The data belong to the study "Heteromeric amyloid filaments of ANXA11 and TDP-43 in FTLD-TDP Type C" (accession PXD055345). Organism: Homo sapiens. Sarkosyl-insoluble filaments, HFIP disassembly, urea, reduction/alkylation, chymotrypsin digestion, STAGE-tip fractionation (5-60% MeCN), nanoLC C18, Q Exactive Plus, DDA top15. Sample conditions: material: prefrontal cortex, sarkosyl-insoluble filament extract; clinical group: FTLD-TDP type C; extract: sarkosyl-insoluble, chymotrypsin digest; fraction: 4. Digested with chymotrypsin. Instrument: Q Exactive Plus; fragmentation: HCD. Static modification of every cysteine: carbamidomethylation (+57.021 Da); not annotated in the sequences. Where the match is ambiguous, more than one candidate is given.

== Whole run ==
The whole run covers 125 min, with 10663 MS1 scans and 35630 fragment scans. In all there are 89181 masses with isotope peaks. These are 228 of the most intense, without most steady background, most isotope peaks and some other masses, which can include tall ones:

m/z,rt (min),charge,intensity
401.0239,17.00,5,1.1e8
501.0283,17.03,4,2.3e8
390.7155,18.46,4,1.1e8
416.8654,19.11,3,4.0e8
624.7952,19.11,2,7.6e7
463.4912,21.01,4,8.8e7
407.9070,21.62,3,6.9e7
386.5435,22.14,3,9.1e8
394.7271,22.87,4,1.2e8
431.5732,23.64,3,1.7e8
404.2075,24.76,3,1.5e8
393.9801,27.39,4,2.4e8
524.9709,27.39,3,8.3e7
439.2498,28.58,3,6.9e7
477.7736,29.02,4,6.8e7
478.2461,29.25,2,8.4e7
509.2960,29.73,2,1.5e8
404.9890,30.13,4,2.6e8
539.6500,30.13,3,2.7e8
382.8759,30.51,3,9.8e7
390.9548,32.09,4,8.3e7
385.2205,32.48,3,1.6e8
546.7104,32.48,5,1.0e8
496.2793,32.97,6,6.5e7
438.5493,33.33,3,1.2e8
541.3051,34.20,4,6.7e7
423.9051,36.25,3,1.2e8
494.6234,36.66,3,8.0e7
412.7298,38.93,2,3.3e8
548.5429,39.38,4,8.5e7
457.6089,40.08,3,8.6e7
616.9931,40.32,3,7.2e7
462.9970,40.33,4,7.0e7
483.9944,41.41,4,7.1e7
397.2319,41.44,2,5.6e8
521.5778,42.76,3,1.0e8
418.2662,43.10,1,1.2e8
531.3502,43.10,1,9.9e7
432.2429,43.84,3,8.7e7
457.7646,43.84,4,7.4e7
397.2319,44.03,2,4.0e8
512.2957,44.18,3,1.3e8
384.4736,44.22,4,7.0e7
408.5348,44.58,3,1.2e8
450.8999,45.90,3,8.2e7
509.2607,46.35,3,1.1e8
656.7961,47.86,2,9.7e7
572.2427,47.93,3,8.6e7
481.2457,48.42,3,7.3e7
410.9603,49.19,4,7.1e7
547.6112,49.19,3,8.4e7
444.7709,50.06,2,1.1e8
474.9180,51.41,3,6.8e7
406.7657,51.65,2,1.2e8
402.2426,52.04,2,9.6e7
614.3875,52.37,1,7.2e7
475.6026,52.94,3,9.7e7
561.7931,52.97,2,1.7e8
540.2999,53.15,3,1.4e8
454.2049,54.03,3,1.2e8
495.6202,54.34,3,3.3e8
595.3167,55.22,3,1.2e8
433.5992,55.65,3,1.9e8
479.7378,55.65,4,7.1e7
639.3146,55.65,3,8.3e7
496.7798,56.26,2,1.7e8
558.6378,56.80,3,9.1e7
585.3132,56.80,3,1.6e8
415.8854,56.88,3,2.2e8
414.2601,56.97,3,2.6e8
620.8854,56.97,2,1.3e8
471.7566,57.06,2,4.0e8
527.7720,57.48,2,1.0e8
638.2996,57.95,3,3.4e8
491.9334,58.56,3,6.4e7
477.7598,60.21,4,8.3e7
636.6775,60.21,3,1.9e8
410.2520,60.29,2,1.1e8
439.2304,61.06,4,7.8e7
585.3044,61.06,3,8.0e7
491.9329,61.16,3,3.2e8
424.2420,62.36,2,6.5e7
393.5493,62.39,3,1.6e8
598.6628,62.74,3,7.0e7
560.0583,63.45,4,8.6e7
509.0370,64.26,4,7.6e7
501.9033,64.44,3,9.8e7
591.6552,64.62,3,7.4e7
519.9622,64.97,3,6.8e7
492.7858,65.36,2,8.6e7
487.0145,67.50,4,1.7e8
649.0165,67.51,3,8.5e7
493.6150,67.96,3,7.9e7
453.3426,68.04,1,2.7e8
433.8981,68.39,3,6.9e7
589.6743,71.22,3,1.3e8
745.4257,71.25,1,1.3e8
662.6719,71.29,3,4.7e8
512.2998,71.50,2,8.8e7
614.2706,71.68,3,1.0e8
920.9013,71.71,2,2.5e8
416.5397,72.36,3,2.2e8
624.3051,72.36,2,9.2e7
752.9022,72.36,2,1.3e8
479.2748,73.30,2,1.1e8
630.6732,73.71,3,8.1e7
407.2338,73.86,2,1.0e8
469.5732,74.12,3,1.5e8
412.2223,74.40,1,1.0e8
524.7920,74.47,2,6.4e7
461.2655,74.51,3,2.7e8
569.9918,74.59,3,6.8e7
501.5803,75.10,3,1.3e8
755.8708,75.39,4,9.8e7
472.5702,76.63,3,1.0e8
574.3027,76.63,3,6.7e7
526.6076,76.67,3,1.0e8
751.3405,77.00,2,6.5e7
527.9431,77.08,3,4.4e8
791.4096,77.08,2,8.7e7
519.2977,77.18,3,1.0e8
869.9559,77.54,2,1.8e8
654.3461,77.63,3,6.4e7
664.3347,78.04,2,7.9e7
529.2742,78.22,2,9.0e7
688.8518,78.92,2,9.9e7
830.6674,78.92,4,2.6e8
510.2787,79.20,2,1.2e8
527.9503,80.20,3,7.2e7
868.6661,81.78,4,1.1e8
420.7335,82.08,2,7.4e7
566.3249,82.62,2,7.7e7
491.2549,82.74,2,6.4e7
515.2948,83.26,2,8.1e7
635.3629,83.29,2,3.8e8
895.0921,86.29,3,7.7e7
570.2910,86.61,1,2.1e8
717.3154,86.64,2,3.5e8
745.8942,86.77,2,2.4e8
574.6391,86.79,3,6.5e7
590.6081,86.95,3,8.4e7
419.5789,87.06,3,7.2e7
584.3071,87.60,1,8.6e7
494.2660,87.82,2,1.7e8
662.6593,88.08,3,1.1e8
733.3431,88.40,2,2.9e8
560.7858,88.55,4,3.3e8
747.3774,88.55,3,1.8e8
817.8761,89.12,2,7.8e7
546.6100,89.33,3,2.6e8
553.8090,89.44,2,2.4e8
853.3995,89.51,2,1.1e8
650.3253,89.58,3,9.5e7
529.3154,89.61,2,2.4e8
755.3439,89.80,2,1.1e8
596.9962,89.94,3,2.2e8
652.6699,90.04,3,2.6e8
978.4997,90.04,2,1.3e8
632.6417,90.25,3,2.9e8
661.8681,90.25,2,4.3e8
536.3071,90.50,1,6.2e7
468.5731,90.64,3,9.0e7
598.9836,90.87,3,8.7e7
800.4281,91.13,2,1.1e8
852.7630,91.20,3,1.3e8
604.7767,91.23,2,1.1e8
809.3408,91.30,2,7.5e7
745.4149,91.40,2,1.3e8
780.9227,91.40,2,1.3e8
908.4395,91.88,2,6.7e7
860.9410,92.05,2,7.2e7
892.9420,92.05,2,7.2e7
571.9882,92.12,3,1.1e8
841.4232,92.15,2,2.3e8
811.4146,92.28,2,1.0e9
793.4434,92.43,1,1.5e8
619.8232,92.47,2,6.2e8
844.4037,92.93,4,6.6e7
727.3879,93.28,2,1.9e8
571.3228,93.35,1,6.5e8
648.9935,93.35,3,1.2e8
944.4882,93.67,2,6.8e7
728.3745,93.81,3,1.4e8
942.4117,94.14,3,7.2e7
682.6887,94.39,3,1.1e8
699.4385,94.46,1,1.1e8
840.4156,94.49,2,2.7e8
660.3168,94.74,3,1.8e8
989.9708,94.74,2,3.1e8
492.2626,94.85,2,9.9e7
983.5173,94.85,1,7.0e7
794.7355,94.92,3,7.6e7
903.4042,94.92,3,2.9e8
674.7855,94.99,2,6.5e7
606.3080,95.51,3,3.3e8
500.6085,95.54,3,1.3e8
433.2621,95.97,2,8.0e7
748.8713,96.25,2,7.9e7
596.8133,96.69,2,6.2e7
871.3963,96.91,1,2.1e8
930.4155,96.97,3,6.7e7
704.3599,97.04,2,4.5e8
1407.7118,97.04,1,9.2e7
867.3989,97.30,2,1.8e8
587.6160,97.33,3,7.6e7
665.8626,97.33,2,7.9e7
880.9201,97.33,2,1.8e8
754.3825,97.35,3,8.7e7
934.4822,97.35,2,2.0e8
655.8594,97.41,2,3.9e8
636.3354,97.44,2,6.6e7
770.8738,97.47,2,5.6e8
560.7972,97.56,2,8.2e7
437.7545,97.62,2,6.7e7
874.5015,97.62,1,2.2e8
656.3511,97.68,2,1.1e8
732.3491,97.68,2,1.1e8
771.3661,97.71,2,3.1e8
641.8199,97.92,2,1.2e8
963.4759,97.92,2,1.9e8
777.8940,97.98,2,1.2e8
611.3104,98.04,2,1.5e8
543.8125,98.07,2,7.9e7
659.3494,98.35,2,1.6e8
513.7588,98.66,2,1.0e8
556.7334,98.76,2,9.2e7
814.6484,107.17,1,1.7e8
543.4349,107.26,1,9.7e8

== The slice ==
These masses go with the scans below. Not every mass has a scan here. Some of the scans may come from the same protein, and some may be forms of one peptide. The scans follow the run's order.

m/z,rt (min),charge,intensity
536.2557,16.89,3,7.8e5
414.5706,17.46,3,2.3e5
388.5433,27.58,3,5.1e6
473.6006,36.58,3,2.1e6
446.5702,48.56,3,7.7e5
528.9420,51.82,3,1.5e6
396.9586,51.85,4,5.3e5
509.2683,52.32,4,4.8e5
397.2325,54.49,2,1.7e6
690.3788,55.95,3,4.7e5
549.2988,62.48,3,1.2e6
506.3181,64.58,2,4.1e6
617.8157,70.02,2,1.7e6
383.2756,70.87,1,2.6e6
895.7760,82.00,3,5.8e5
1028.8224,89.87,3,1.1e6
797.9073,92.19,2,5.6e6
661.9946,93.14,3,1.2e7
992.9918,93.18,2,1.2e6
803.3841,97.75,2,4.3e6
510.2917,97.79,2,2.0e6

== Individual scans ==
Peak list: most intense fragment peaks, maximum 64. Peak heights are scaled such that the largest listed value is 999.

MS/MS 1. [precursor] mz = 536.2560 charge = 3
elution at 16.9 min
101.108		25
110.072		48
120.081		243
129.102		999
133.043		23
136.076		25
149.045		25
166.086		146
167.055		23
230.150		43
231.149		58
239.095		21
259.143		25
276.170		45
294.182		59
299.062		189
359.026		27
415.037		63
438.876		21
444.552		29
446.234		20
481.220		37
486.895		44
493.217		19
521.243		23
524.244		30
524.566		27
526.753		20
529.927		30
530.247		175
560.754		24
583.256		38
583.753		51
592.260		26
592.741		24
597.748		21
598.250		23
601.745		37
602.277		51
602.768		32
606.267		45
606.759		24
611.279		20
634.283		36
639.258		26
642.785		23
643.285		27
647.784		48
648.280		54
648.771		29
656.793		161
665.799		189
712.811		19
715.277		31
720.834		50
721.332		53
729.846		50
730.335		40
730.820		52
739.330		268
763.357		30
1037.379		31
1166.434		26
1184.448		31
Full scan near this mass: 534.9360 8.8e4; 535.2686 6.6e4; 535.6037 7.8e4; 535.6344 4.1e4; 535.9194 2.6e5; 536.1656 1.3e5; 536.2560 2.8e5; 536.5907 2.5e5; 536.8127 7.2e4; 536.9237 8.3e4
Suggested sequence: KFKSREDCCTKF with an M+1 precursor
Posterior probability: 0.99
Runners-up: n/a
From: Neuronal membrane glycoprotein M6-b (GPM6B, Q13491)
Fragment ions:
101.108		25 a1
110.072		48 ?
120.081		243 immonium F
129.102		999 ?
133.043		23 immonium C(cam)
136.076		25 ?
149.045		25 ?
166.086		146 y1
167.055		23 ?
230.150		43 int TK
231.149		58 ?
239.095		21 ?
259.143		25 b2-NH3
276.170		45 b2
294.182		59 y2
299.062		189 ?
359.026		27 ?
415.037		63 ?
438.876		21 ?
444.552		29 ?
446.234		20 b7²⁺
481.220		37 ?
486.895		44 ?
493.217		19 ?
521.243		23 ?
524.244		30 ?
524.566		27 ?
526.753		20 ?
529.927		30 precursor-H2O³⁺
530.247		175 precursor-NH3³⁺
560.754		24 ?
583.256		38 ?
583.753		51 ?
592.260		26 ?
592.741		24 y9-H2O²⁺
597.748		21 b9-NH3²⁺
598.250		23 b9-NH3²⁺ M+1
601.745		37 y9²⁺
602.277		51 ?
602.768		32 ?
606.267		45 b9²⁺
606.759		24 ?
611.279		20 ?
634.283		36 ?
639.258		26 ?
642.785		23 ?
643.285		27 ?
647.784		48 b10-H2O²⁺
648.280		54 b10-NH3²⁺
648.771		29 ?
656.793		161 b10²⁺
665.799		189 y10²⁺
712.811		19 ?
715.277		31 y5
720.834		50 b11²⁺
721.332		53 b11²⁺ M+1
729.846		50 ?
730.335		40 y11-H2O²⁺
730.820		52 y11-NH3²⁺
739.330		268 y11²⁺
763.357		30 ?
1037.379		31 ?
1166.434		26 ?
1184.448		31 ?

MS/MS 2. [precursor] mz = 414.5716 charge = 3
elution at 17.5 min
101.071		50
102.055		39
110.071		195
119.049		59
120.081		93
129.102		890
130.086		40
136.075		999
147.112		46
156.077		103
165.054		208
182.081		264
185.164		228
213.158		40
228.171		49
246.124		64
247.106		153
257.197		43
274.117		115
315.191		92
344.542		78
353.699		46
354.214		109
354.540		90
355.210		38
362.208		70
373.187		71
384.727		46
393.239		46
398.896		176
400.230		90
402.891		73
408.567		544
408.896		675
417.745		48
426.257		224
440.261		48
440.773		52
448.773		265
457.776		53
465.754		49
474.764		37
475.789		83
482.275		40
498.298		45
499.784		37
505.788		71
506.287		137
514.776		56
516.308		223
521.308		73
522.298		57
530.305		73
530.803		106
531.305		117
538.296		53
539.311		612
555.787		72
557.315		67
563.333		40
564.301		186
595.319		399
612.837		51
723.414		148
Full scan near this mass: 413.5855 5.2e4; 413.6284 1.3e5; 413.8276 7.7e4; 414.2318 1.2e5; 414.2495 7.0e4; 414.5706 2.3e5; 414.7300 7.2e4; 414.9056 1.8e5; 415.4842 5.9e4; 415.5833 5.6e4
Suggested sequence: QYVKKGSRIY
Posterior probability: 0.99
Runners-up: n/a
From: Single-stranded DNA-binding protein, mitochondrial (SSBP1, Q04837)
Fragment ions:
101.071		50 a1
102.055		39 ?
110.071		195 ?
119.049		59 ?
120.081		93 ?
129.102		890 ?
130.086		40 ?
136.075		999 immonium Y
147.112		46 ?
156.077		103 ?
165.054		208 ?
182.081		264 y1
185.164		228 ?
213.158		40 ?
228.171		49 int VK
246.124		64 ?
247.106		153 ?
257.197		43 int KK
274.117		115 b2-H2O
315.191		92 b5-H2O²⁺
344.542		78 ?
353.699		46 y6-NH3²⁺
354.214		109 ?
354.540		90 ?
355.210		38 ?
362.208		70 y6²⁺
373.187		71 b3-H2O
384.727		46 ?
393.239		46 ?
398.896		176 ?
400.230		90 ?
402.891		73 ?
408.567		544 precursor-H2O³⁺
408.896		675 precursor-NH3³⁺
417.745		48 y7-NH3²⁺
426.257		224 y7²⁺
440.261		48 ?
440.773		52 ?
448.773		265 ?
457.776		53 ?
465.754		49 b8-NH3²⁺
474.764		37 ?
475.789		83 y8²⁺
482.275		40 ?
498.298		45 ?
499.784		37 ?
505.788		71 ?
506.287		137 ?
514.776		56 ?
516.308		223 ?
521.308		73 ?
522.298		57 b9-NH3²⁺
530.305		73 ?
530.803		106 ?
531.305		117 ?
538.296		53 y4
539.311		612 ?
555.787		72 ?
557.315		67 y9²⁺
563.333		40 ?
564.301		186 ?
595.319		399 y5
612.837		51 ?
723.414		148 y6

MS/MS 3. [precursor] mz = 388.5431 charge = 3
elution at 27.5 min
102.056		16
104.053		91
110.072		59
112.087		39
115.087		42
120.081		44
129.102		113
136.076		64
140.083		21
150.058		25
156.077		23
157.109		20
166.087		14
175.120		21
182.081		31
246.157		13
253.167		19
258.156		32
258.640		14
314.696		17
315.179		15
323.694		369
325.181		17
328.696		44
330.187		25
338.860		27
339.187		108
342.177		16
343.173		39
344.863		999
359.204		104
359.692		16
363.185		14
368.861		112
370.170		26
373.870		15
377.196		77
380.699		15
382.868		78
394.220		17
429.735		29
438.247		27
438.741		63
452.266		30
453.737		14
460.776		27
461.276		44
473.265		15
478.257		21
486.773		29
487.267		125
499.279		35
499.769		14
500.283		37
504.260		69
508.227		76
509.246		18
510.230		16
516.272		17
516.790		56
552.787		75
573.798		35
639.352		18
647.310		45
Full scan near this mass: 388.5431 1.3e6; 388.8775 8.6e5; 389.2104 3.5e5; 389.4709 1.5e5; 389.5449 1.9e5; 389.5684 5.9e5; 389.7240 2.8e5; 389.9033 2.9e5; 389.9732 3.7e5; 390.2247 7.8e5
Suggested sequence: RTEIRMARM
Posterior probability: 0.98
Runners-up: n/a
From: Large ribosomal subunit protein uL30 (RPL7, P18124)
Fragment ions:
102.056		16 immonium E
104.053		91 immonium M
110.072		59 ?
112.087		39 immonium R-NH3
115.087		42 ?
120.081		44 ?
129.102		113 ?
136.076		64 ?
140.083		21 ?
150.058		25 y1
156.077		23 ?
157.109		20 ?
166.087		14 ?
175.120		21 ?
182.081		31 ?
246.157		13 ?
253.167		19 ?
258.156		32 b2
258.640		14 ?
314.696		17 ?
315.179		15 ?
323.694		369 ?
325.181		17 ?
328.696		44 b5²⁺
330.187		25 ?
338.860		27 ?
339.187		108 ?
342.177		16 ?
343.173		39 ?
344.863		999 ?
359.204		104 a3
359.692		16 ?
363.185		14 ?
368.861		112 ?
370.170		26 b3-NH3
373.870		15 ?
377.196		77 y3
380.699		15 y6-NH3²⁺
382.868		78 precursor-NH3³⁺
394.220		17 b6²⁺
429.735		29 b7²⁺
438.247		27 ?
438.741		63 ?
452.266		30 ?
453.737		14 y7²⁺
460.776		27 ?
461.276		44 ?
473.265		15 ?
478.257		21 ?
486.773		29 ?
487.267		125 ?
499.279		35 ?
499.769		14 ?
500.283		37 b4
504.260		69 y8²⁺
508.227		76 ?
509.246		18 ?
510.230		16 ?
516.272		17 ?
516.790		56 ?
552.787		75 ?
573.798		35 ?
639.352		18 b5-NH3
647.310		45 y5-NH3

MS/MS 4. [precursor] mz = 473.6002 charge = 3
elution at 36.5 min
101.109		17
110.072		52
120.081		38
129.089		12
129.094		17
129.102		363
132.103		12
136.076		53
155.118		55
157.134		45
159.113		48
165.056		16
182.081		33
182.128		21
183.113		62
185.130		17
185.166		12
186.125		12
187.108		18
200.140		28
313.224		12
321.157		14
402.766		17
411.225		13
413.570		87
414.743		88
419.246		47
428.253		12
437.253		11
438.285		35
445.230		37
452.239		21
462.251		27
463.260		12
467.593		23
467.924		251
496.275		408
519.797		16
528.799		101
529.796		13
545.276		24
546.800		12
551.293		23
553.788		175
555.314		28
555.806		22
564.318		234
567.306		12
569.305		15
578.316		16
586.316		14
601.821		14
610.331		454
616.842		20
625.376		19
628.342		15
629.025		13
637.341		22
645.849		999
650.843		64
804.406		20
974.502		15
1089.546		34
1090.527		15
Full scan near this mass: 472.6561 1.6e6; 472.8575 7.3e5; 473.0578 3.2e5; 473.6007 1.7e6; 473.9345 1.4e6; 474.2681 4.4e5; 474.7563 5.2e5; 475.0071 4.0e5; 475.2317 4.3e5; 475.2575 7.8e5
Suggested sequence: KAIDGLNRNVRY
Posterior probability: 0.99
Runners-up: n/a
From: Aldo-keto reductase family 1 member C1 (AKR1C1, Q04828) (or a close relative)
Fragment ions:
101.109		17 a1
110.072		52 ?
120.081		38 ?
129.089		12 ?
129.094		17 ?
129.102		363 ?
132.103		12 ?
136.076		53 immonium Y
155.118		55 ?
157.134		45 int AI-CO
159.113		48 ?
165.056		16 ?
182.081		33 y1
182.128		21 b2-H2O
183.113		62 b2-NH3
185.130		17 int AI
185.166		12 ?
186.125		12 ?
187.108		18 ?
200.140		28 b2
313.224		12 b3
321.157		14 y2-NH3
402.766		17 ?
411.225		13 y6²⁺
413.570		87 ?
414.743		88 ?
419.246		47 ?
428.253		12 b4
437.253		11 y3
438.285		35 ?
445.230		37 ?
452.239		21 ?
462.251		27 ?
463.260		12 ?
467.593		23 precursor-H2O³⁺
467.924		251 precursor-NH3³⁺
496.275		408 y8²⁺
519.797		16 ?
528.799		101 ?
529.796		13 ?
545.276		24 y9-NH3²⁺
546.800		12 ?
551.293		23 y4
553.788		175 y9²⁺
555.314		28 ?
555.806		22 ?
564.318		234 ?
567.306		12 ?
569.305		15 ?
578.316		16 ?
586.316		14 ?
601.821		14 y10-NH3²⁺
610.331		454 y10²⁺
616.842		20 ?
625.376		19 ?
628.342		15 ?
629.025		13 ?
637.341		22 y11-NH3²⁺
645.849		999 y11²⁺
650.843		64 ?
804.406		20 y6-NH3
974.502		15 ?
1089.546		34 y9-NH3
1090.527		15 ?

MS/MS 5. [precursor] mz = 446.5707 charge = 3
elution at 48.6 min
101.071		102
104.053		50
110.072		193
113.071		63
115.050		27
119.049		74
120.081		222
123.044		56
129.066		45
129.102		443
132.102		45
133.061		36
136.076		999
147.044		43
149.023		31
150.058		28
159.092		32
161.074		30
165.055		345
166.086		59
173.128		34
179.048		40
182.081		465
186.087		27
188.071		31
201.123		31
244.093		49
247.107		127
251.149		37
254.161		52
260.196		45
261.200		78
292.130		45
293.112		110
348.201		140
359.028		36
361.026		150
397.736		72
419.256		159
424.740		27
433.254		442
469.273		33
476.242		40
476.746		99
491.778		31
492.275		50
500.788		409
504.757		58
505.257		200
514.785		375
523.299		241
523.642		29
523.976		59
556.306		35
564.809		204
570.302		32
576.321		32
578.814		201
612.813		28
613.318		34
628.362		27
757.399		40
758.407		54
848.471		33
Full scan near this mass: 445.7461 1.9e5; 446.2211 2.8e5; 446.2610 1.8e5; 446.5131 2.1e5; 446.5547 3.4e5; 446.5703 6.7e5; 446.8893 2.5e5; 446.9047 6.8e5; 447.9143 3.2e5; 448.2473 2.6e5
Suggested sequence: RPGLRDVAYQY
Posterior probability: 0.98
Runners-up: n/a
From: Single-stranded DNA-binding protein, mitochondrial (SSBP1, Q04837)
Fragment ions:
101.071		102 immonium Q
104.053		50 ?
110.072		193 ?
113.071		63 ?
115.050		27 ?
119.049		74 ?
120.081		222 ?
123.044		56 ?
129.066		45 ?
129.102		443 ?
132.102		45 ?
133.061		36 ?
136.076		999 immonium Y
147.044		43 ?
149.023		31 ?
150.058		28 ?
159.092		32 ?
161.074		30 ?
165.055		345 ?
166.086		59 ?
173.128		34 ?
179.048		40 ?
182.081		465 y1
186.087		27 ?
188.071		31 ?
201.123		31 ?
244.093		49 ?
247.107		127 ?
251.149		37 ?
254.161		52 b2
260.196		45 ?
261.200		78 ?
292.130		45 y2-H2O
293.112		110 y2-NH3
348.201		140 b6²⁺
359.028		36 ?
361.026		150 ?
397.736		72 b7²⁺
419.256		159 ?
424.740		27 b8-NH3²⁺
433.254		442 b8²⁺
469.273		33 ?
476.242		40 ?
476.746		99 ?
491.778		31 ?
492.275		50 ?
500.788		409 ?
504.757		58 ?
505.257		200 y8-H2O²⁺
514.785		375 b9²⁺
523.299		241 ?
523.642		29 ?
523.976		59 ?
556.306		35 ?
564.809		204 ?
570.302		32 b10-NH3²⁺
576.321		32 ?
578.814		201 b10²⁺
612.813		28 ?
613.318		34 ?
628.362		27 ?
757.399		40 ?
758.407		54 ?
848.471		33 b8-NH3

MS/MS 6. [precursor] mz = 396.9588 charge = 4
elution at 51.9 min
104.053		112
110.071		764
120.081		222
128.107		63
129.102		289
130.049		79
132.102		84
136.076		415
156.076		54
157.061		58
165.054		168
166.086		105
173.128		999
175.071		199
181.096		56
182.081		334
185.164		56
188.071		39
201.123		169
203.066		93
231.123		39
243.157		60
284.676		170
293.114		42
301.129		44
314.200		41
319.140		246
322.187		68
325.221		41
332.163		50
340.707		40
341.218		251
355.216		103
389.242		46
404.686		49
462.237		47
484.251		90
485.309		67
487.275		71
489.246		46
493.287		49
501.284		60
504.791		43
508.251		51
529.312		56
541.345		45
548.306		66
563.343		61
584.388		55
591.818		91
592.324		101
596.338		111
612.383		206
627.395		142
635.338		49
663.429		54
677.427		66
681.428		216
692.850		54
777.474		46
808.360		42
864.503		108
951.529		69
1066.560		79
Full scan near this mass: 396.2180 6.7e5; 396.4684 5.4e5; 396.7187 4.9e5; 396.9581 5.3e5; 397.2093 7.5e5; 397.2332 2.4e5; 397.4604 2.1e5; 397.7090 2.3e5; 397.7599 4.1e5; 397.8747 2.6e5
Suggested sequence: SLDSSSHRIIAVHY
Posterior probability: 0.99
Runners-up: n/a
From: Ryanodine receptor 2 (RYR2, Q92736)
Fragment ions:
104.053		112 ?
110.071		764 immonium H
120.081		222 ?
128.107		63 ?
129.102		289 ?
130.049		79 ?
132.102		84 ?
136.076		415 immonium Y
156.076		54 ?
157.061		58 int SS-H2O
165.054		168 ?
166.086		105 ?
173.128		999 a2
175.071		199 int SS
181.096		56 ?
182.081		334 y1
185.164		56 ?
188.071		39 ?
201.123		169 b2
203.066		93 int DS
231.123		39 ?
243.157		60 ?
284.676		170 ?
293.114		42 ?
301.129		44 y2-H2O
314.200		41 ?
319.140		246 y2
322.187		68 ?
325.221		41 ?
332.163		50 ?
340.707		40 ?
341.218		251 ?
355.216		103 ?
389.242		46 ?
404.686		49 ?
462.237		47 y12³⁺
484.251		90 ?
485.309		67 ?
487.275		71 ?
489.246		46 y4
493.287		49 ?
501.284		60 ?
504.791		43 y8²⁺
508.251		51 ?
529.312		56 ?
541.345		45 ?
548.306		66 y9²⁺
563.343		61 ?
584.388		55 ?
591.818		91 y10²⁺
592.324		101 y10²⁺ M+1
596.338		111 ?
612.383		206 ?
627.395		142 ?
635.338		49 y11²⁺
663.429		54 ?
677.427		66 ?
681.428		216 ?
692.850		54 y12²⁺
777.474		46 ?
808.360		42 ?
864.503		108 ?
951.529		69 ?
1066.560		79 ?

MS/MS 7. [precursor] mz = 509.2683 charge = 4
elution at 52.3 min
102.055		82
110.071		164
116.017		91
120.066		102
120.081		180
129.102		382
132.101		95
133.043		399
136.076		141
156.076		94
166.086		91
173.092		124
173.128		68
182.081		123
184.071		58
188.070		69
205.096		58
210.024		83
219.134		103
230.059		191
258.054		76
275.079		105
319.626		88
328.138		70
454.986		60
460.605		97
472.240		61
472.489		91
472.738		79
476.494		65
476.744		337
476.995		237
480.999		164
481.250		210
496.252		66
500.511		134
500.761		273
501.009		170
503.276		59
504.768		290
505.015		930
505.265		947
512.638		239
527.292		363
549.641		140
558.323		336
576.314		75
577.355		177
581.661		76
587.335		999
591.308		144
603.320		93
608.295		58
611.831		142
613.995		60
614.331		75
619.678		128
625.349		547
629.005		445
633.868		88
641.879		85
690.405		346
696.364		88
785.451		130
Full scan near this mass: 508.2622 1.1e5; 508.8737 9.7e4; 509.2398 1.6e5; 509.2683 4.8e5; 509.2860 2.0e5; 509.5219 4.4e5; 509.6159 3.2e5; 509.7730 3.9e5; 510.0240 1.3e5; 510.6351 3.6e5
Suggested sequence: CNSHRPELVRPALERSL
Posterior probability: 0.90
Runners-up: n/a
From: Aldo-keto reductase family 1 member C1 (AKR1C1, Q04828)
Fragment ions:
102.055		82 immonium E
110.071		164 immonium H
116.017		91 ?
120.066		102 ?
120.081		180 ?
129.102		382 ?
132.101		95 y1
133.043		399 a1
136.076		141 ?
156.076		94 ?
166.086		91 ?
173.092		124 ?
173.128		68 ?
182.081		123 ?
184.071		58 ?
188.070		69 ?
205.096		58 ?
210.024		83 ?
219.134		103 y2
230.059		191 ?
258.054		76 b2-NH3
275.079		105 b2
319.626		88 b5-NH3²⁺
328.138		70 b5²⁺
454.986		60 ?
460.605		97 y12³⁺
472.240		61 ?
472.489		91 ?
472.738		79 ?
476.494		65 ?
476.744		337 ?
476.995		237 ?
480.999		164 ?
481.250		210 ?
496.252		66 ?
500.511		134 ?
500.761		273 ?
501.009		170 ?
503.276		59 ?
504.768		290 precursor-H2O⁴⁺
505.015		930 precursor-NH3⁴⁺
505.265		947 precursor-NH3⁴⁺ M+1
512.638		239 y13³⁺
527.292		363 ?
549.641		140 ?
558.323		336 y14³⁺
576.314		75 ?
577.355		177 y10²⁺
581.661		76 ?
587.335		999 y15³⁺
591.308		144 ?
603.320		93 ?
608.295		58 ?
611.831		142 ?
613.995		60 ?
614.331		75 ?
619.678		128 ?
625.349		547 y16³⁺
629.005		445 ?
633.868		88 ?
641.879		85 y11²⁺
690.405		346 y12²⁺
696.364		88 ?
785.451		130 y7

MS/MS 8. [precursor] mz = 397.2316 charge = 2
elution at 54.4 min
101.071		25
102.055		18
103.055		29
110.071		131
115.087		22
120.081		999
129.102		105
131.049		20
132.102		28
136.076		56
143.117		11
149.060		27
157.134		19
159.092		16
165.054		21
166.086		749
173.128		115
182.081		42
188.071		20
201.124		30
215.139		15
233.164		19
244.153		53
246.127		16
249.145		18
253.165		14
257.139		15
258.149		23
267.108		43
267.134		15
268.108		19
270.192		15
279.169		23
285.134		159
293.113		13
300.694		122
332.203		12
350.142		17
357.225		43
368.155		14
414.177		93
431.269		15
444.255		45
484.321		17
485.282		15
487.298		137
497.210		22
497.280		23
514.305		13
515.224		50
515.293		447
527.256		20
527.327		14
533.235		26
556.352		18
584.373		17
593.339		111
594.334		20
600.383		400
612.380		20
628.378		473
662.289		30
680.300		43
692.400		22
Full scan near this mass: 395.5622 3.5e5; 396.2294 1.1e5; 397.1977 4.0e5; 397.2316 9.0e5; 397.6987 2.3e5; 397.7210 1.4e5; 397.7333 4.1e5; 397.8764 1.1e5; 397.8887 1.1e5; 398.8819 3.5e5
Suggested sequence: TVRSALF
Posterior probability: 0.99
Runners-up: n/a
From: Ryanodine receptor 2 (RYR2, Q92736)
Fragment ions:
101.071		25 ?
102.055		18 ?
103.055		29 ?
110.071		131 ?
115.087		22 ?
120.081		999 immonium F
129.102		105 ?
131.049		20 ?
132.102		28 ?
136.076		56 ?
143.117		11 ?
149.060		27 ?
157.134		19 ?
159.092		16 ?
165.054		21 ?
166.086		749 y1
173.128		115 a2
182.081		42 ?
188.071		20 ?
201.124		30 b2
215.139		15 ?
233.164		19 ?
244.153		53 ?
246.127		16 ?
249.145		18 b5-H2O²⁺
253.165		14 ?
257.139		15 ?
258.149		23 b5²⁺
267.108		43 ?
267.134		15 ?
268.108		19 ?
270.192		15 ?
279.169		23 y2
285.134		159 ?
293.113		13 ?
300.694		122 ?
332.203		12 ?
350.142		17 ?
357.225		43 b3
368.155		14 ?
414.177		93 ?
431.269		15 ?
444.255		45 b4
484.321		17 ?
485.282		15 ?
487.298		137 a5
497.210		22 ?
497.280		23 b5-H2O
514.305		13 ?
515.224		50 ?
515.293		447 b5
527.256		20 ?
527.327		14 ?
533.235		26 ?
556.352		18 ?
584.373		17 ?
593.339		111 y5
594.334		20 ?
600.383		400 a6
612.380		20 ?
628.378		473 b6
662.289		30 ?
680.300		43 ?
692.400		22 y6

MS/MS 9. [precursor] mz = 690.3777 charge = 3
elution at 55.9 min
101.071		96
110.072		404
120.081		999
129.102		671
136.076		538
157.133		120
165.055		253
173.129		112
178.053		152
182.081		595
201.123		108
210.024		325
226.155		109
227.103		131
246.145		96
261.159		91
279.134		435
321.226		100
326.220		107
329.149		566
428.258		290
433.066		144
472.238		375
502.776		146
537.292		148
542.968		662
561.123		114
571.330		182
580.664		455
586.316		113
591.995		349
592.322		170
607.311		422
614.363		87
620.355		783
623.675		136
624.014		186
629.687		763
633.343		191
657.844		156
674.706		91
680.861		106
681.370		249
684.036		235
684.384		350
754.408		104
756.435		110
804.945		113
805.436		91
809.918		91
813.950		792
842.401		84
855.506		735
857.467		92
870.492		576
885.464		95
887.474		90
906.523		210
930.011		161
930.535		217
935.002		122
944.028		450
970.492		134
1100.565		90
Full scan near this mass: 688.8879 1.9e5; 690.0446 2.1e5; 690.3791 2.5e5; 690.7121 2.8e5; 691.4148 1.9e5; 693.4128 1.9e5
Suggested sequence: AIRSKIADGSVKREDIFY with an M+1 precursor
Posterior probability: 0.90
Runners-up: n/a
From: Aldo-keto reductase family 1 member C1 (AKR1C1, Q04828) (or a close relative)
Fragment ions:
101.071		96 ?
110.072		404 ?
120.081		999 immonium F
129.102		671 ?
136.076		538 immonium Y
157.133		120 a2
165.055		253 ?
173.129		112 ?
178.053		152 ?
182.081		595 y1
201.123		108 ?
210.024		325 ?
226.155		109 ?
227.103		131 ?
246.145		96 ?
261.159		91 int IF
279.134		435 ?
321.226		100 ?
326.220		107 b6-H2O²⁺
329.149		566 y2
428.258		290 b4
433.066		144 ?
472.238		375 ?
502.776		146 ?
537.292		148 ?
542.968		662 ?
561.123		114 ?
571.330		182 ?
580.664		455 ?
586.316		113 ?
591.995		349 ?
592.322		170 ?
607.311		422 y10²⁺
614.363		87 ?
620.355		783 ?
623.675		136 ?
624.014		186 ?
629.687		763 ?
633.343		191 ?
657.844		156 ?
674.706		91 ?
680.861		106 ?
681.370		249 ?
684.036		235 precursor-H2O³⁺
684.384		350 ?
754.408		104 ?
756.435		110 b14²⁺
804.945		113 b15-H2O²⁺
805.436		91 b15-NH3²⁺
809.918		91 ?
813.950		792 b15²⁺
842.401		84 y6
855.506		735 b8
857.467		92 ?
870.492		576 b16²⁺
885.464		95 ?
887.474		90 ?
906.523		210 ?
930.011		161 ?
930.535		217 ?
935.002		122 ?
944.028		450 b17²⁺
970.492		134 y7
1100.565		90 ?

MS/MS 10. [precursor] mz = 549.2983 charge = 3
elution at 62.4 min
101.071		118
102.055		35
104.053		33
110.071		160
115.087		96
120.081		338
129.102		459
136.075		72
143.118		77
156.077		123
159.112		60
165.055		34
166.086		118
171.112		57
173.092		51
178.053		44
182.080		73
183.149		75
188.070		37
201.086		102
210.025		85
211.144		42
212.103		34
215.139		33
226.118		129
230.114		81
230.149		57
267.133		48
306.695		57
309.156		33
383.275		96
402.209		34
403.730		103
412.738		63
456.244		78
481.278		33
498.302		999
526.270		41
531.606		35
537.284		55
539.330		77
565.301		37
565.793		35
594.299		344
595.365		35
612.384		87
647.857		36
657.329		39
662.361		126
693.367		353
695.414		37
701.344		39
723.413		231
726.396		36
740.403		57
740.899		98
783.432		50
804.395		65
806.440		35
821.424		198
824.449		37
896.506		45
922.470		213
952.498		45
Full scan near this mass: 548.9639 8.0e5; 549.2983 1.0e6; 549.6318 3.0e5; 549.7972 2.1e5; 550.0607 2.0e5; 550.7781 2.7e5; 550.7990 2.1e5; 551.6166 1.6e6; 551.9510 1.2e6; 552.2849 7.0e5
Suggested sequence: RLIDPQTQVSRANF with an M+1 precursor
Posterior probability: 0.99
Runners-up: n/a
From: DCC-interacting protein 13-beta (APPL2, Q8NEU8)
Fragment ions:
101.071		118 immonium Q
102.055		35 ?
104.053		33 ?
110.071		160 ?
115.087		96 ?
120.081		338 immonium F
129.102		459 ?
136.075		72 ?
143.118		77 ?
156.077		123 ?
159.112		60 ?
165.055		34 ?
166.086		118 y1
171.112		57 ?
173.092		51 ?
178.053		44 ?
182.080		73 ?
183.149		75 ?
188.070		37 ?
201.086		102 ?
210.025		85 ?
211.144		42 ?
212.103		34 int QT-H2O
215.139		33 ?
226.118		129 int PQ
230.114		81 int QT
230.149		57 ?
267.133		48 ?
306.695		57 ?
309.156		33 ?
383.275		96 b3
402.209		34 y7-H2O²⁺
403.730		103 b7-H2O²⁺
412.738		63 b7²⁺
456.244		78 ?
481.278		33 b4-NH3
498.302		999 b4
526.270		41 ?
531.606		35 ?
537.284		55 ?
539.330		77 ?
565.301		37 ?
565.793		35 ?
594.299		344 y5
595.365		35 ?
612.384		87 ?
647.857		36 b11²⁺
657.329		39 ?
662.361		126 ?
693.367		353 y6
695.414		37 a6
701.344		39 ?
723.413		231 b6
726.396		36 ?
740.403		57 b13²⁺
740.899		98 b13²⁺ M+1
783.432		50 ?
804.395		65 y7-NH3
806.440		35 b7-H2O
821.424		198 y7
824.449		37 ?
896.506		45 ?
922.470		213 y8
952.498		45 ?

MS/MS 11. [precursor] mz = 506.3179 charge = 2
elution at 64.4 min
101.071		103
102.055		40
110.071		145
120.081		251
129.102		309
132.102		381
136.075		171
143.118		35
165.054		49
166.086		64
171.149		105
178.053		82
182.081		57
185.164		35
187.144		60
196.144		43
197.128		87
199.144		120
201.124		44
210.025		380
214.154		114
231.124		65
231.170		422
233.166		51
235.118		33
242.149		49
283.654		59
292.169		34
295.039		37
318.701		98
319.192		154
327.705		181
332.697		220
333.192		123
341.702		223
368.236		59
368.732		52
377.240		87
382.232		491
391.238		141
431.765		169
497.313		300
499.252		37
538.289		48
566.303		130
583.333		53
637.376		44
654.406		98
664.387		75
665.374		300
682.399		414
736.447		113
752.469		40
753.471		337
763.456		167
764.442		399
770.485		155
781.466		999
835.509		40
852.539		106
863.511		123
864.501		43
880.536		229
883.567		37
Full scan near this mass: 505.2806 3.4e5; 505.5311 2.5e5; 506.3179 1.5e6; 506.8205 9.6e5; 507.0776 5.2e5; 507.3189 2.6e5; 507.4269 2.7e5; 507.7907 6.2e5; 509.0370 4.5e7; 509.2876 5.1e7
Suggested sequence: QLQRGVVVL
Posterior probability: 0.99
Runners-up: n/a
From: Aldo-keto reductase family 1 member C1 (AKR1C1, Q04828) (or a close relative)
Fragment ions:
101.071		103 a1
102.055		40 ?
110.071		145 ?
120.081		251 ?
129.102		309 ?
132.102		381 y1
136.075		171 ?
143.118		35 ?
165.054		49 ?
166.086		64 ?
171.149		105 int VV-CO
178.053		82 ?
182.081		57 ?
185.164		35 ?
187.144		60 ?
196.144		43 ?
197.128		87 ?
199.144		120 int VV
201.124		44 ?
210.025		380 ?
214.154		114 a2
231.124		65 ?
231.170		422 y2
233.166		51 ?
235.118		33 ?
242.149		49 b2
283.654		59 b5-NH3²⁺
292.169		34 b5²⁺
295.039		37 ?
318.701		98 ?
319.192		154 ?
327.705		181 ?
332.697		220 b6-H2O²⁺
333.192		123 b6-NH3²⁺
341.702		223 b6²⁺
368.236		59 ?
368.732		52 ?
377.240		87 ?
382.232		491 b7-H2O²⁺
391.238		141 b7²⁺
431.765		169 b8-H2O²⁺
497.313		300 precursor-H2O²⁺
499.252		37 ?
538.289		48 ?
566.303		130 b5-NH3
583.333		53 b5
637.376		44 ?
654.406		98 a6
664.387		75 b6-H2O
665.374		300 b6-NH3
682.399		414 b6
736.447		113 ?
752.469		40 ?
753.471		337 a7
763.456		167 b7-H2O
764.442		399 b7-NH3
770.485		155 y7
781.466		999 b7
835.509		40 ?
852.539		106 a8
863.511		123 b8-NH3
864.501		43 ?
880.536		229 b8
883.567		37 y8

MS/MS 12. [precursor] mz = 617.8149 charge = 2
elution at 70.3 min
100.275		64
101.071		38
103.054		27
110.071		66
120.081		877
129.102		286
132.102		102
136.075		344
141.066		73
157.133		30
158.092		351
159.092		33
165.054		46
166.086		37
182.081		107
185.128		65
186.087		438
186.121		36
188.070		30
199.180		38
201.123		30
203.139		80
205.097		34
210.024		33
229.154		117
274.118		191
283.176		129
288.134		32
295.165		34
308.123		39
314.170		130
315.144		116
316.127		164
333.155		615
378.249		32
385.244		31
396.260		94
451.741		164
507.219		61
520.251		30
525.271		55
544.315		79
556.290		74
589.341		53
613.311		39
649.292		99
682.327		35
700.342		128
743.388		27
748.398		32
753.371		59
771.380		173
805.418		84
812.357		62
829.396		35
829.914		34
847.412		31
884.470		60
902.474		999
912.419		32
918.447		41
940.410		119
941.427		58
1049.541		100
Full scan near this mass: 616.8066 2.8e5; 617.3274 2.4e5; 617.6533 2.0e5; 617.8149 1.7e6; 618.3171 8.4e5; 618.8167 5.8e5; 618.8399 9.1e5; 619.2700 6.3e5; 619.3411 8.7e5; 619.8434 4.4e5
Suggested sequence: NAFPGKICGSAL
Posterior probability: 0.99
Runners-up: n/a
From: Neuronal membrane glycoprotein M6-b (GPM6B, Q13491)
Fragment ions:
100.275		64 ?
101.071		38 ?
103.054		27 ?
110.071		66 ?
120.081		877 immonium F
129.102		286 ?
132.102		102 y1
136.075		344 ?
141.066		73 ?
157.133		30 ?
158.092		351 a2
159.092		33 ?
165.054		46 ?
166.086		37 ?
182.081		107 ?
185.128		65 y2-H2O
186.087		438 b2
186.121		36 int GK
188.070		30 ?
199.180		38 ?
201.123		30 ?
203.139		80 y2
205.097		34 ?
210.024		33 ?
229.154		117 ?
274.118		191 ?
283.176		129 int PGK
288.134		32 ?
295.165		34 ?
308.123		39 ?
314.170		130 ?
315.144		116 b3-H2O
316.127		164 b3-NH3
333.155		615 b3
378.249		32 ?
385.244		31 ?
396.260		94 int PGKI
451.741		164 y9²⁺
507.219		61 y5
520.251		30 ?
525.271		55 y10²⁺
544.315		79 ?
556.290		74 int PGKIC
589.341		53 ?
613.311		39 int PGKICG
649.292		99 ?
682.327		35 ?
700.342		128 ?
743.388		27 ?
748.398		32 y7
753.371		59 ?
771.380		173 ?
805.418		84 y8
812.357		62 ?
829.396		35 ?
829.914		34 ?
847.412		31 ?
884.470		60 y9-H2O
902.474		999 y9
912.419		32 ?
918.447		41 ?
940.410		119 ?
941.427		58 ?
1049.541		100 y10

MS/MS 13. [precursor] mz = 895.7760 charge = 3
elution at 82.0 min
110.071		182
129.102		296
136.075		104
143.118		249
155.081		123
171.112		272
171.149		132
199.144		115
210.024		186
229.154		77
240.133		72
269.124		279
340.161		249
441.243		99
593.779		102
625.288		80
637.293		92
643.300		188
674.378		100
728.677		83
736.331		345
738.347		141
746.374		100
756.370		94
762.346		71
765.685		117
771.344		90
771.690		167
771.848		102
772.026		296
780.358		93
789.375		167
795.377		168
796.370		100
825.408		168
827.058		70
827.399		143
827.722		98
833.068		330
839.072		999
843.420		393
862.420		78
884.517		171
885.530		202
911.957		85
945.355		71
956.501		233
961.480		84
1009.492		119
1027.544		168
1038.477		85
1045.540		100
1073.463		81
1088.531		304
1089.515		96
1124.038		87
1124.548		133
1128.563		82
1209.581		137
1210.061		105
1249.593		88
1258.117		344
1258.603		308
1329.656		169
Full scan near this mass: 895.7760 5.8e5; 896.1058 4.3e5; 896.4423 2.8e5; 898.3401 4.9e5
Suggested sequence: VAPGNAGTACSEKISNTAISISDHTAL
Posterior probability: 0.90
Runners-up: n/a
From: Trifunctional purine biosynthetic protein adenosine-3 (GART, P22102)
Fragment ions:
110.071		182 immonium H
129.102		296 ?
136.075		104 ?
143.118		249 a2
155.081		123 ?
171.112		272 b2
171.149		132 ?
199.144		115 ?
210.024		186 ?
229.154		77 ?
240.133		72 ?
269.124		279 int PGN
340.161		249 int APGN
441.243		99 y4
593.779		102 ?
625.288		80 y6-H2O
637.293		92 ?
643.300		188 y6
674.378		100 ?
728.677		83 ?
736.331		345 ?
738.347		141 ?
746.374		100 ?
756.370		94 ?
762.346		71 ?
765.685		117 ?
771.344		90 ?
771.690		167 ?
771.848		102 ?
772.026		296 ?
780.358		93 ?
789.375		167 ?
795.377		168 ?
796.370		100 ?
825.408		168 y8-H2O
827.058		70 ?
827.399		143 ?
827.722		98 ?
833.068		330 ?
839.072		999 y25³⁺
843.420		393 y8
862.420		78 ?
884.517		171 ?
885.530		202 ?
911.957		85 ?
945.355		71 ?
956.501		233 y9
961.480		84 ?
1009.492		119 y19²⁺
1027.544		168 y10
1038.477		85 ?
1045.540		100 ?
1073.463		81 ?
1088.531		304 y21²⁺
1089.515		96 ?
1124.038		87 y22²⁺
1124.548		133 y22²⁺ M+1
1128.563		82 ?
1209.581		137 y24²⁺
1210.061		105 ?
1249.593		88 y25-NH3²⁺
1258.117		344 y25²⁺
1258.603		308 ?
1329.656		169 y13

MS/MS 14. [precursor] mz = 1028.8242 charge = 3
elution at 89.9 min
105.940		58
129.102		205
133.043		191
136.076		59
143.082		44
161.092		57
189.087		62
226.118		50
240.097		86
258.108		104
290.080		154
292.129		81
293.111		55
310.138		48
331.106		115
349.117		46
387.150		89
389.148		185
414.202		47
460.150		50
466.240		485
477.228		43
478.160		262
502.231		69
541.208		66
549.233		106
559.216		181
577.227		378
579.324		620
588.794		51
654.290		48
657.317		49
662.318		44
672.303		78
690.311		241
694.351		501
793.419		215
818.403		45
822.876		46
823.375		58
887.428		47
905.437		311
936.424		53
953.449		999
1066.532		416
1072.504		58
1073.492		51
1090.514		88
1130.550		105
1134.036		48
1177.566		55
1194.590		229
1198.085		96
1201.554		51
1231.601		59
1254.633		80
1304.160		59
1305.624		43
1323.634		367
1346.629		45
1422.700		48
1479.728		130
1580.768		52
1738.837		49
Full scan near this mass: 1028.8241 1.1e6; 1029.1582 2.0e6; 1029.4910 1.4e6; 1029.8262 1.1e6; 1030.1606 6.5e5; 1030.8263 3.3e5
Suggested sequence: STCEVIKSPQTN(+0.98)GTTGVEQICVDIRQY
Posterior probability: 0.99
Runners-up: n/a
From: Neuronal membrane glycoprotein M6-b (GPM6B, Q13491)
Fragment ions:
105.940		58 ?
129.102		205 ?
133.043		191 immonium C(cam)
136.076		59 immonium Y
143.082		44 ?
161.092		57 a2
189.087		62 b2
226.118		50 int PQ
240.097		86 int EQ-H2O
258.108		104 int EQ
290.080		154 int CE
292.129		81 y2-H2O
293.111		55 y2-NH3
310.138		48 y2
331.106		115 b3-H2O
349.117		46 b3
387.150		89 ?
389.148		185 int CEV
414.202		47 ?
460.150		50 b4-H2O
466.240		485 y3
477.228		43 y7²⁺
478.160		262 b4
502.231		69 int CEVI
541.208		66 ?
549.233		106 a5
559.216		181 b5-H2O
577.227		378 b5
579.324		620 y4
588.794		51 y9-H2O²⁺
654.290		48 ?
657.317		49 ?
662.318		44 y10²⁺
672.303		78 b6-H2O
690.311		241 b6
694.351		501 y5
793.419		215 y6
818.403		45 b7
822.876		46 b16-H2O²⁺
823.375		58 b16-NH3²⁺
887.428		47 b8-H2O
905.437		311 b8
936.424		53 y7-NH3
953.449		999 y7
1066.532		416 y8
1072.504		58 ?
1073.492		51 ?
1090.514		88 y19²⁺
1130.550		105 b10
1134.036		48 y20²⁺
1177.566		55 y9-NH3
1194.590		229 y9
1198.085		96 y21²⁺
1201.554		51 ?
1231.601		59 b11
1254.633		80 ?
1304.160		59 y23²⁺
1305.624		43 y10-H2O
1323.634		367 y10
1346.629		45 b12
1422.700		48 y11
1479.728		130 y12
1580.768		52 y13
1738.837		49 y15

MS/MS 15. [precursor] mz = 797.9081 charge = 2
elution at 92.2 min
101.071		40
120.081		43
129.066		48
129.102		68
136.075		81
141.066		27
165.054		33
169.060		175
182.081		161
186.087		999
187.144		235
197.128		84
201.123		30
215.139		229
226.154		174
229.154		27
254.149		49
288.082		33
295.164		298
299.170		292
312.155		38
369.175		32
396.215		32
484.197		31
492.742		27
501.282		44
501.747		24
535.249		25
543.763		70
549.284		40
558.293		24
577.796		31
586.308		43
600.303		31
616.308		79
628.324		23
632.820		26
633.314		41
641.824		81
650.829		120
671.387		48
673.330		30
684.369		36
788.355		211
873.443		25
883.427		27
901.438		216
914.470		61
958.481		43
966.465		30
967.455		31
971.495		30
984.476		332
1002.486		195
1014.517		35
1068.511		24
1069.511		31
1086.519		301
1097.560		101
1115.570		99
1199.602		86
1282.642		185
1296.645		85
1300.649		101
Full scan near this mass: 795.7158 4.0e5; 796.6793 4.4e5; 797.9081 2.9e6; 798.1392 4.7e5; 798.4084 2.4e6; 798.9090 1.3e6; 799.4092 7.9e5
Suggested sequence: GQLPKFQDGDLTLY
Posterior probability: 0.99
Runners-up: n/a
From: Glutathione S-transferase P (GSTP1, P09211)
Fragment ions:
101.071		40 immonium Q
120.081		43 immonium F
129.066		48 ?
129.102		68 ?
136.075		81 immonium Y
141.066		27 ?
165.054		33 ?
169.060		175 b2-NH3
182.081		161 y1
186.087		999 b2
187.144		235 int LT-CO
197.128		84 int LT-H2O
201.123		30 ?
215.139		229 int LT
226.154		174 int PK
229.154		27 ?
254.149		49 ?
288.082		33 int DGD
295.164		298 y2
299.170		292 b3
312.155		38 ?
369.175		32 ?
396.215		32 y3
484.197		31 ?
492.742		27 ?
501.282		44 int PKFQ
501.747		24 ?
535.249		25 b10-NH3²⁺
543.763		70 b10²⁺
549.284		40 ?
558.293		24 ?
577.796		31 ?
586.308		43 ?
600.303		31 b11²⁺
616.308		79 int PKFQD
628.324		23 ?
632.820		26 ?
633.314		41 ?
641.824		81 b12-H2O²⁺
650.829		120 b12²⁺
671.387		48 b6
673.330		30 int PKFQDG
684.369		36 ?
788.355		211 ?
873.443		25 ?
883.427		27 ?
901.438		216 ?
914.470		61 b8
958.481		43 ?
966.465		30 ?
967.455		31 ?
971.495		30 b9
984.476		332 ?
1002.486		195 ?
1014.517		35 ?
1068.511		24 b10-H2O
1069.511		31 b10-H2O M+1
1086.519		301 b10
1097.560		101 ?
1115.570		99 ?
1199.602		86 b11
1282.642		185 b12-H2O
1296.645		85 y11
1300.649		101 b12

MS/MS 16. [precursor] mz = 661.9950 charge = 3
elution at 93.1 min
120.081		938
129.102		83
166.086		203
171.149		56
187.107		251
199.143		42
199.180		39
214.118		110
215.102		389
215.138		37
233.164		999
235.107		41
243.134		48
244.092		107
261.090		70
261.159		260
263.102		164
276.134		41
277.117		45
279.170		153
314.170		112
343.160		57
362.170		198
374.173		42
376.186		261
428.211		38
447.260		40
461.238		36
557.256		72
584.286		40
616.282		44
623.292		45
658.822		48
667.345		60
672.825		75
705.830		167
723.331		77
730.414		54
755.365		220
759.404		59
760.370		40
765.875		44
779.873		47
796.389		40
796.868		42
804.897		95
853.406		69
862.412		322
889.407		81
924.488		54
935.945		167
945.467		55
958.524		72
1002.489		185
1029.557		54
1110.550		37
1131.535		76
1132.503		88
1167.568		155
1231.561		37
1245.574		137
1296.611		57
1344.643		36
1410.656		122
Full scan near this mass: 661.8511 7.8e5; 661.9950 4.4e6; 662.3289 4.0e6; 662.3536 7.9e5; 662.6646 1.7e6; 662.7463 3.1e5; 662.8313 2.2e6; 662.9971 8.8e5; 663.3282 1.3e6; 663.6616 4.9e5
Suggested sequence: IFDVVNEGGEKEKMELF
Posterior probability: 0.99
Runners-up: n/a
From: Ryanodine receptor 2 (RYR2, Q92736)
Fragment ions:
120.081		938 immonium F
129.102		83 ?
166.086		203 y1
171.149		56 int VV-CO
187.107		251 int DV-CO
199.143		42 int VV
199.180		39 ?
214.118		110 int VN
215.102		389 int DV
215.138		37 int EL-CO
233.164		999 a2
235.107		41 int FD-CO
243.134		48 int EL
244.092		107 int NE
261.090		70 int ME
261.159		260 b2
263.102		164 int FD
276.134		41 ?
277.117		45 ?
279.170		153 y2
314.170		112 int DVV
343.160		57 int VNE
362.170		198 int FDV
374.173		42 int MEL
376.186		261 b3
428.211		38 int DVVN
447.260		40 ?
461.238		36 int FDVV
557.256		72 ?
584.286		40 y10²⁺
616.282		44 ?
623.292		45 ?
658.822		48 ?
667.345		60 y5
672.825		75 ?
705.830		167 y12²⁺
723.331		77 ?
730.414		54 ?
755.365		220 y13²⁺
759.404		59 ?
760.370		40 ?
765.875		44 ?
779.873		47 b14-H2O²⁺
796.389		40 y6
796.868		42 ?
804.897		95 y14²⁺
853.406		69 b15²⁺
862.412		322 y15²⁺
889.407		81 ?
924.488		54 y7
935.945		167 y16²⁺
945.467		55 ?
958.524		72 ?
1002.489		185 ?
1029.557		54 ?
1110.550		37 y9
1131.535		76 ?
1132.503		88 ?
1167.568		155 y10
1231.561		37 ?
1245.574		137 ?
1296.611		57 y11
1344.643		36 ?
1410.656		122 y12

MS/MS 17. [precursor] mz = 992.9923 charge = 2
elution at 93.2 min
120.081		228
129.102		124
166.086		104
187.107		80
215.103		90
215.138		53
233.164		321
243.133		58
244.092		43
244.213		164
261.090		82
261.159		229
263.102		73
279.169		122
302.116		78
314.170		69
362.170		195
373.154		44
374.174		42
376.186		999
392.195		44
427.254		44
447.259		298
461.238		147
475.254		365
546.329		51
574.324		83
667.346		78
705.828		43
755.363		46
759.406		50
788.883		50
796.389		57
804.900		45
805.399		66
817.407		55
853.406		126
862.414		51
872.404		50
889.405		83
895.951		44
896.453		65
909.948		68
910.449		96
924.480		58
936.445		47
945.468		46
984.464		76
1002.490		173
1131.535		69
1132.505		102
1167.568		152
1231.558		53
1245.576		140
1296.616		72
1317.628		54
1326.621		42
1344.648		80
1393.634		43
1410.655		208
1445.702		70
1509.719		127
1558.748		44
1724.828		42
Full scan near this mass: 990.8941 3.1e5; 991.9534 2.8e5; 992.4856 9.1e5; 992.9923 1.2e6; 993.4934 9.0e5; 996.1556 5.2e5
Suggested sequence: IFDVVNEGGEKEKMELF with an M+1 precursor
Posterior probability: 0.99
Runners-up: n/a
From: Ryanodine receptor 2 (RYR2, Q92736)
Fragment ions:
120.081		228 immonium F
129.102		124 ?
166.086		104 y1
187.107		80 int DV-CO
215.103		90 int DV
215.138		53 int EL-CO
233.164		321 a2
243.133		58 int EL
244.092		43 int NE
244.213		164 ?
261.090		82 int ME
261.159		229 b2
263.102		73 int FD
279.169		122 y2
302.116		78 ?
314.170		69 int DVV
362.170		195 int FDV
373.154		44 ?
374.174		42 int MEL
376.186		999 b3
392.195		44 ?
427.254		44 ?
447.259		298 a4
461.238		147 int FDVV
475.254		365 b4
546.329		51 a5
574.324		83 b5
667.346		78 y5
705.828		43 y12²⁺
755.363		46 y13²⁺
759.406		50 ?
788.883		50 b14²⁺
796.389		57 y6
804.900		45 y14²⁺
805.399		66 y14²⁺ M+1
817.407		55 b7
853.406		126 b15²⁺
862.414		51 y15²⁺
872.404		50 ?
889.405		83 ?
895.951		44 ?
896.453		65 ?
909.948		68 b16²⁺
910.449		96 b16²⁺ M+1
924.480		58 y7
936.445		47 ?
945.468		46 ?
984.464		76 ?
1002.490		173 ?
1131.535		69 ?
1132.505		102 ?
1167.568		152 y10
1231.558		53 ?
1245.576		140 ?
1296.616		72 y11
1317.628		54 b12
1326.621		42 ?
1344.648		80 ?
1393.634		43 y12-NH3
1410.655		208 y12
1445.702		70 ?
1509.719		127 y13
1558.748		44 b14-H2O
1724.828		42 ?

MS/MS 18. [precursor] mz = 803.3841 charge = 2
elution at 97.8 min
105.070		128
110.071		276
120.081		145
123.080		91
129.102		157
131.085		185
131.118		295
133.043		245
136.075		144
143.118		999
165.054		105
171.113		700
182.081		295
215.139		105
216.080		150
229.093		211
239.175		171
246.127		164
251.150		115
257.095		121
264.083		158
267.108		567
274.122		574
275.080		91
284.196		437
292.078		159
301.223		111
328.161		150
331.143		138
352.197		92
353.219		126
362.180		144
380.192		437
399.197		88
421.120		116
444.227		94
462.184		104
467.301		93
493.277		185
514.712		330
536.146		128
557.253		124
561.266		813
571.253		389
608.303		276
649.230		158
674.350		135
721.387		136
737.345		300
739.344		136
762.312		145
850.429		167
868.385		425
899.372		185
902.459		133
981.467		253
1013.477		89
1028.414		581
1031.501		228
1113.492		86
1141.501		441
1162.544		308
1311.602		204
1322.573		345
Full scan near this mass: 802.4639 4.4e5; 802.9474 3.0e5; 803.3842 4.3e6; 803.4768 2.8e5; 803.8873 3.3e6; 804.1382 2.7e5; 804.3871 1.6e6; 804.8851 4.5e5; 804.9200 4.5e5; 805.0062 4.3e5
Suggested sequence: GIICMEDLIHEIY
Posterior probability: 0.99
Runners-up: n/a
From: Large ribosomal subunit protein uL30 (RPL7, P18124)
Fragment ions:
105.070		128 ?
110.071		276 immonium H
120.081		145 ?
123.080		91 ?
129.102		157 ?
131.085		185 ?
131.118		295 ?
133.043		245 immonium C(cam)
136.075		144 immonium Y
143.118		999 a2
165.054		105 ?
171.113		700 b2
182.081		295 y1
215.139		105 ?
216.080		150 ?
229.093		211 ?
239.175		171 ?
246.127		164 ?
251.150		115 ?
257.095		121 ?
264.083		158 ?
267.108		567 ?
274.122		574 ?
275.080		91 ?
284.196		437 b3
292.078		159 ?
301.223		111 ?
328.161		150 ?
331.143		138 ?
352.197		92 ?
353.219		126 ?
362.180		144 int IHE-H2O
380.192		437 int IHE
399.197		88 ?
421.120		116 int CME
444.227		94 b4
462.184		104 ?
467.301		93 ?
493.277		185 int LIHE
514.712		330 ?
536.146		128 int CMED
557.253		124 b5-H2O
561.266		813 y4
571.253		389 ?
608.303		276 ?
649.230		158 ?
674.350		135 y5
721.387		136 ?
737.345		300 ?
739.344		136 ?
762.312		145 ?
850.429		167 ?
868.385		425 ?
899.372		185 ?
902.459		133 y7
981.467		253 ?
1013.477		89 ?
1028.414		581 ?
1031.501		228 y8
1113.492		86 ?
1141.501		441 ?
1162.544		308 y9
1311.602		204 b11
1322.573		345 y10

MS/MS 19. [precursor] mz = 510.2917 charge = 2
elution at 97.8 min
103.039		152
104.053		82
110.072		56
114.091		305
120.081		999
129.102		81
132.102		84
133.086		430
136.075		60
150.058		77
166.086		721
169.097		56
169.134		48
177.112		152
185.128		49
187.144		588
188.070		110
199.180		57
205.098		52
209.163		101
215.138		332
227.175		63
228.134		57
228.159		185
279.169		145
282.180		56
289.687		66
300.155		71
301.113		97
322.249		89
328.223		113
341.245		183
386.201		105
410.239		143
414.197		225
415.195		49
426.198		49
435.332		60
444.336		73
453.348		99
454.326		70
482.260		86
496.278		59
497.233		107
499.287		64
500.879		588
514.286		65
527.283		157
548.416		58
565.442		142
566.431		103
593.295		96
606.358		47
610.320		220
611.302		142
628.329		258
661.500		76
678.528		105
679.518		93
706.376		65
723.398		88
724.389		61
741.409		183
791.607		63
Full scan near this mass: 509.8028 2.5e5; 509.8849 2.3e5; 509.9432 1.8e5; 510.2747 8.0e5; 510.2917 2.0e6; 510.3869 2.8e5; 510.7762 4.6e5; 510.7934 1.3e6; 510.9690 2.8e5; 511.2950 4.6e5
Suggested sequence: ILTGDQLLF
Posterior probability: 0.50
Runners-up: TIIADNIIF, 0.30; LLTQDGLLF, 0.05
Fragment ions, taking the likeliest candidate:
103.039		152 ?
104.053		82 ?
110.072		56 ?
114.091		305 ?
120.081		999 immonium F
129.102		81 ?
132.102		84 ?
133.086		430 ?
136.075		60 ?
150.058		77 ?
166.086		721 y1
169.097		56 ?
169.134		48 ?
177.112		152 ?
185.128		49 ?
187.144		588 ?
188.070		110 ?
199.180		57 a2
205.098		52 ?
209.163		101 b2-H2O
215.138		332 ?
227.175		63 b2
228.134		57 ?
228.159		185 ?
279.169		145 y2
282.180		56 ?
289.687		66 ?
300.155		71 ?
301.113		97 int GDQ
322.249		89 ?
328.223		113 b3
341.245		183 ?
386.201		105 ?
410.239		143 ?
414.197		225 int GDQL
415.195		49 ?
426.198		49 ?
435.332		60 ?
444.336		73 ?
453.348		99 ?
454.326		70 ?
482.260		86 b5-H2O
496.278		59 ?
497.233		107 ?
499.287		64 ?
500.879		588 ?
514.286		65 ?
527.283		157 ?
548.416		58 ?
565.442		142 ?
566.431		103 ?
593.295		96 ?
606.358		47 ?
610.320		220 b6-H2O
611.302		142 b6-NH3
628.329		258 b6
661.500		76 ?
678.528		105 ?
679.518		93 ?
706.376		65 ?
723.398		88 b7-H2O
724.389		61 b7-NH3
741.409		183 b7
791.607		63 ?

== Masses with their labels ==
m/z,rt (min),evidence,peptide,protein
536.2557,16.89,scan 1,KFKSREDCCTKF with an M+1 precursor,GPM6B
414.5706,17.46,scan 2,QYVKKGSRIY,SSBP1
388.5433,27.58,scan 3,RTEIRMARM,RPL7
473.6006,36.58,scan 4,KAIDGLNRNVRY,AKR1C1 (or a close relative)
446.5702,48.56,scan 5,RPGLRDVAYQY,SSBP1
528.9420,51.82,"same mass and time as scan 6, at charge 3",SLDSSSHRIIAVHY,RYR2
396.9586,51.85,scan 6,SLDSSSHRIIAVHY,RYR2
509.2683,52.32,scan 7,CNSHRPELVRPALERSL,AKR1C1
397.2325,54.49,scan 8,TVRSALF,RYR2
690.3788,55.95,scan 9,AIRSKIADGSVKREDIFY with an M+1 precursor,AKR1C1 (or a close relative)
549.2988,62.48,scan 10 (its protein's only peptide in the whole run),RLIDPQTQVSRANF with an M+1 precursor,APPL2 (rests on one peptide)
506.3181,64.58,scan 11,QLQRGVVVL,AKR1C1 (or a close relative)
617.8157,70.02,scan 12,NAFPGKICGSAL,GPM6B
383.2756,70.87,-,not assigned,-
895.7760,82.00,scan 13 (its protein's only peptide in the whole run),VAPGNAGTACSEKISNTAISISDHTAL,GART (rests on one peptide)
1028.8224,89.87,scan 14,STCEVIKSPQTN(+0.98)GTTGVEQICVDIRQY,GPM6B
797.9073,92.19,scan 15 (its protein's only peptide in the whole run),GQLPKFQDGDLTLY,GSTP1 (rests on one peptide)
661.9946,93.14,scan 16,IFDVVNEGGEKEKMELF,RYR2
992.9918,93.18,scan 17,IFDVVNEGGEKEKMELF with an M+1 precursor,RYR2
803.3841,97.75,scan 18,GIICMEDLIHEIY,RPL7
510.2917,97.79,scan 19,ILTGDQLLF (only a guess),-

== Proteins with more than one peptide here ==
- Scans 1, 12 and 14: 3 peptides of Neuronal membrane glycoprotein M6-b (GPM6B, Q13491). These scans cover residues 166-192, 198-209 and 254-265 of its 265 residues.
- Scans 2 and 5: 2 peptides of Single-stranded DNA-binding protein, mitochondrial (SSBP1, Q04837). These scans cover residues 91-109 of its 148 residues.
- Scans 3 and 18: 2 peptides of Large ribosomal subunit protein uL30 (RPL7, P18124). These scans cover residues 66-74 and 183-195 of its 248 residues.
- Scans 4, 7, 9 and 11: 4 peptides of Aldo-keto reductase family 1 member C1 (AKR1C1, Q04828). These scans cover residues 64-81, 87-103, 260-268 and 294-305 of its 323 residues. 3 of the peptides could also come from a close relative.
- Scans 6, 8, 16 and 17: 3 peptides of Ryanodine receptor 2 (RYR2, Q92736). These scans cover residues 4173-4189, 4240-4246 and 4546-4559 of its 4967 residues.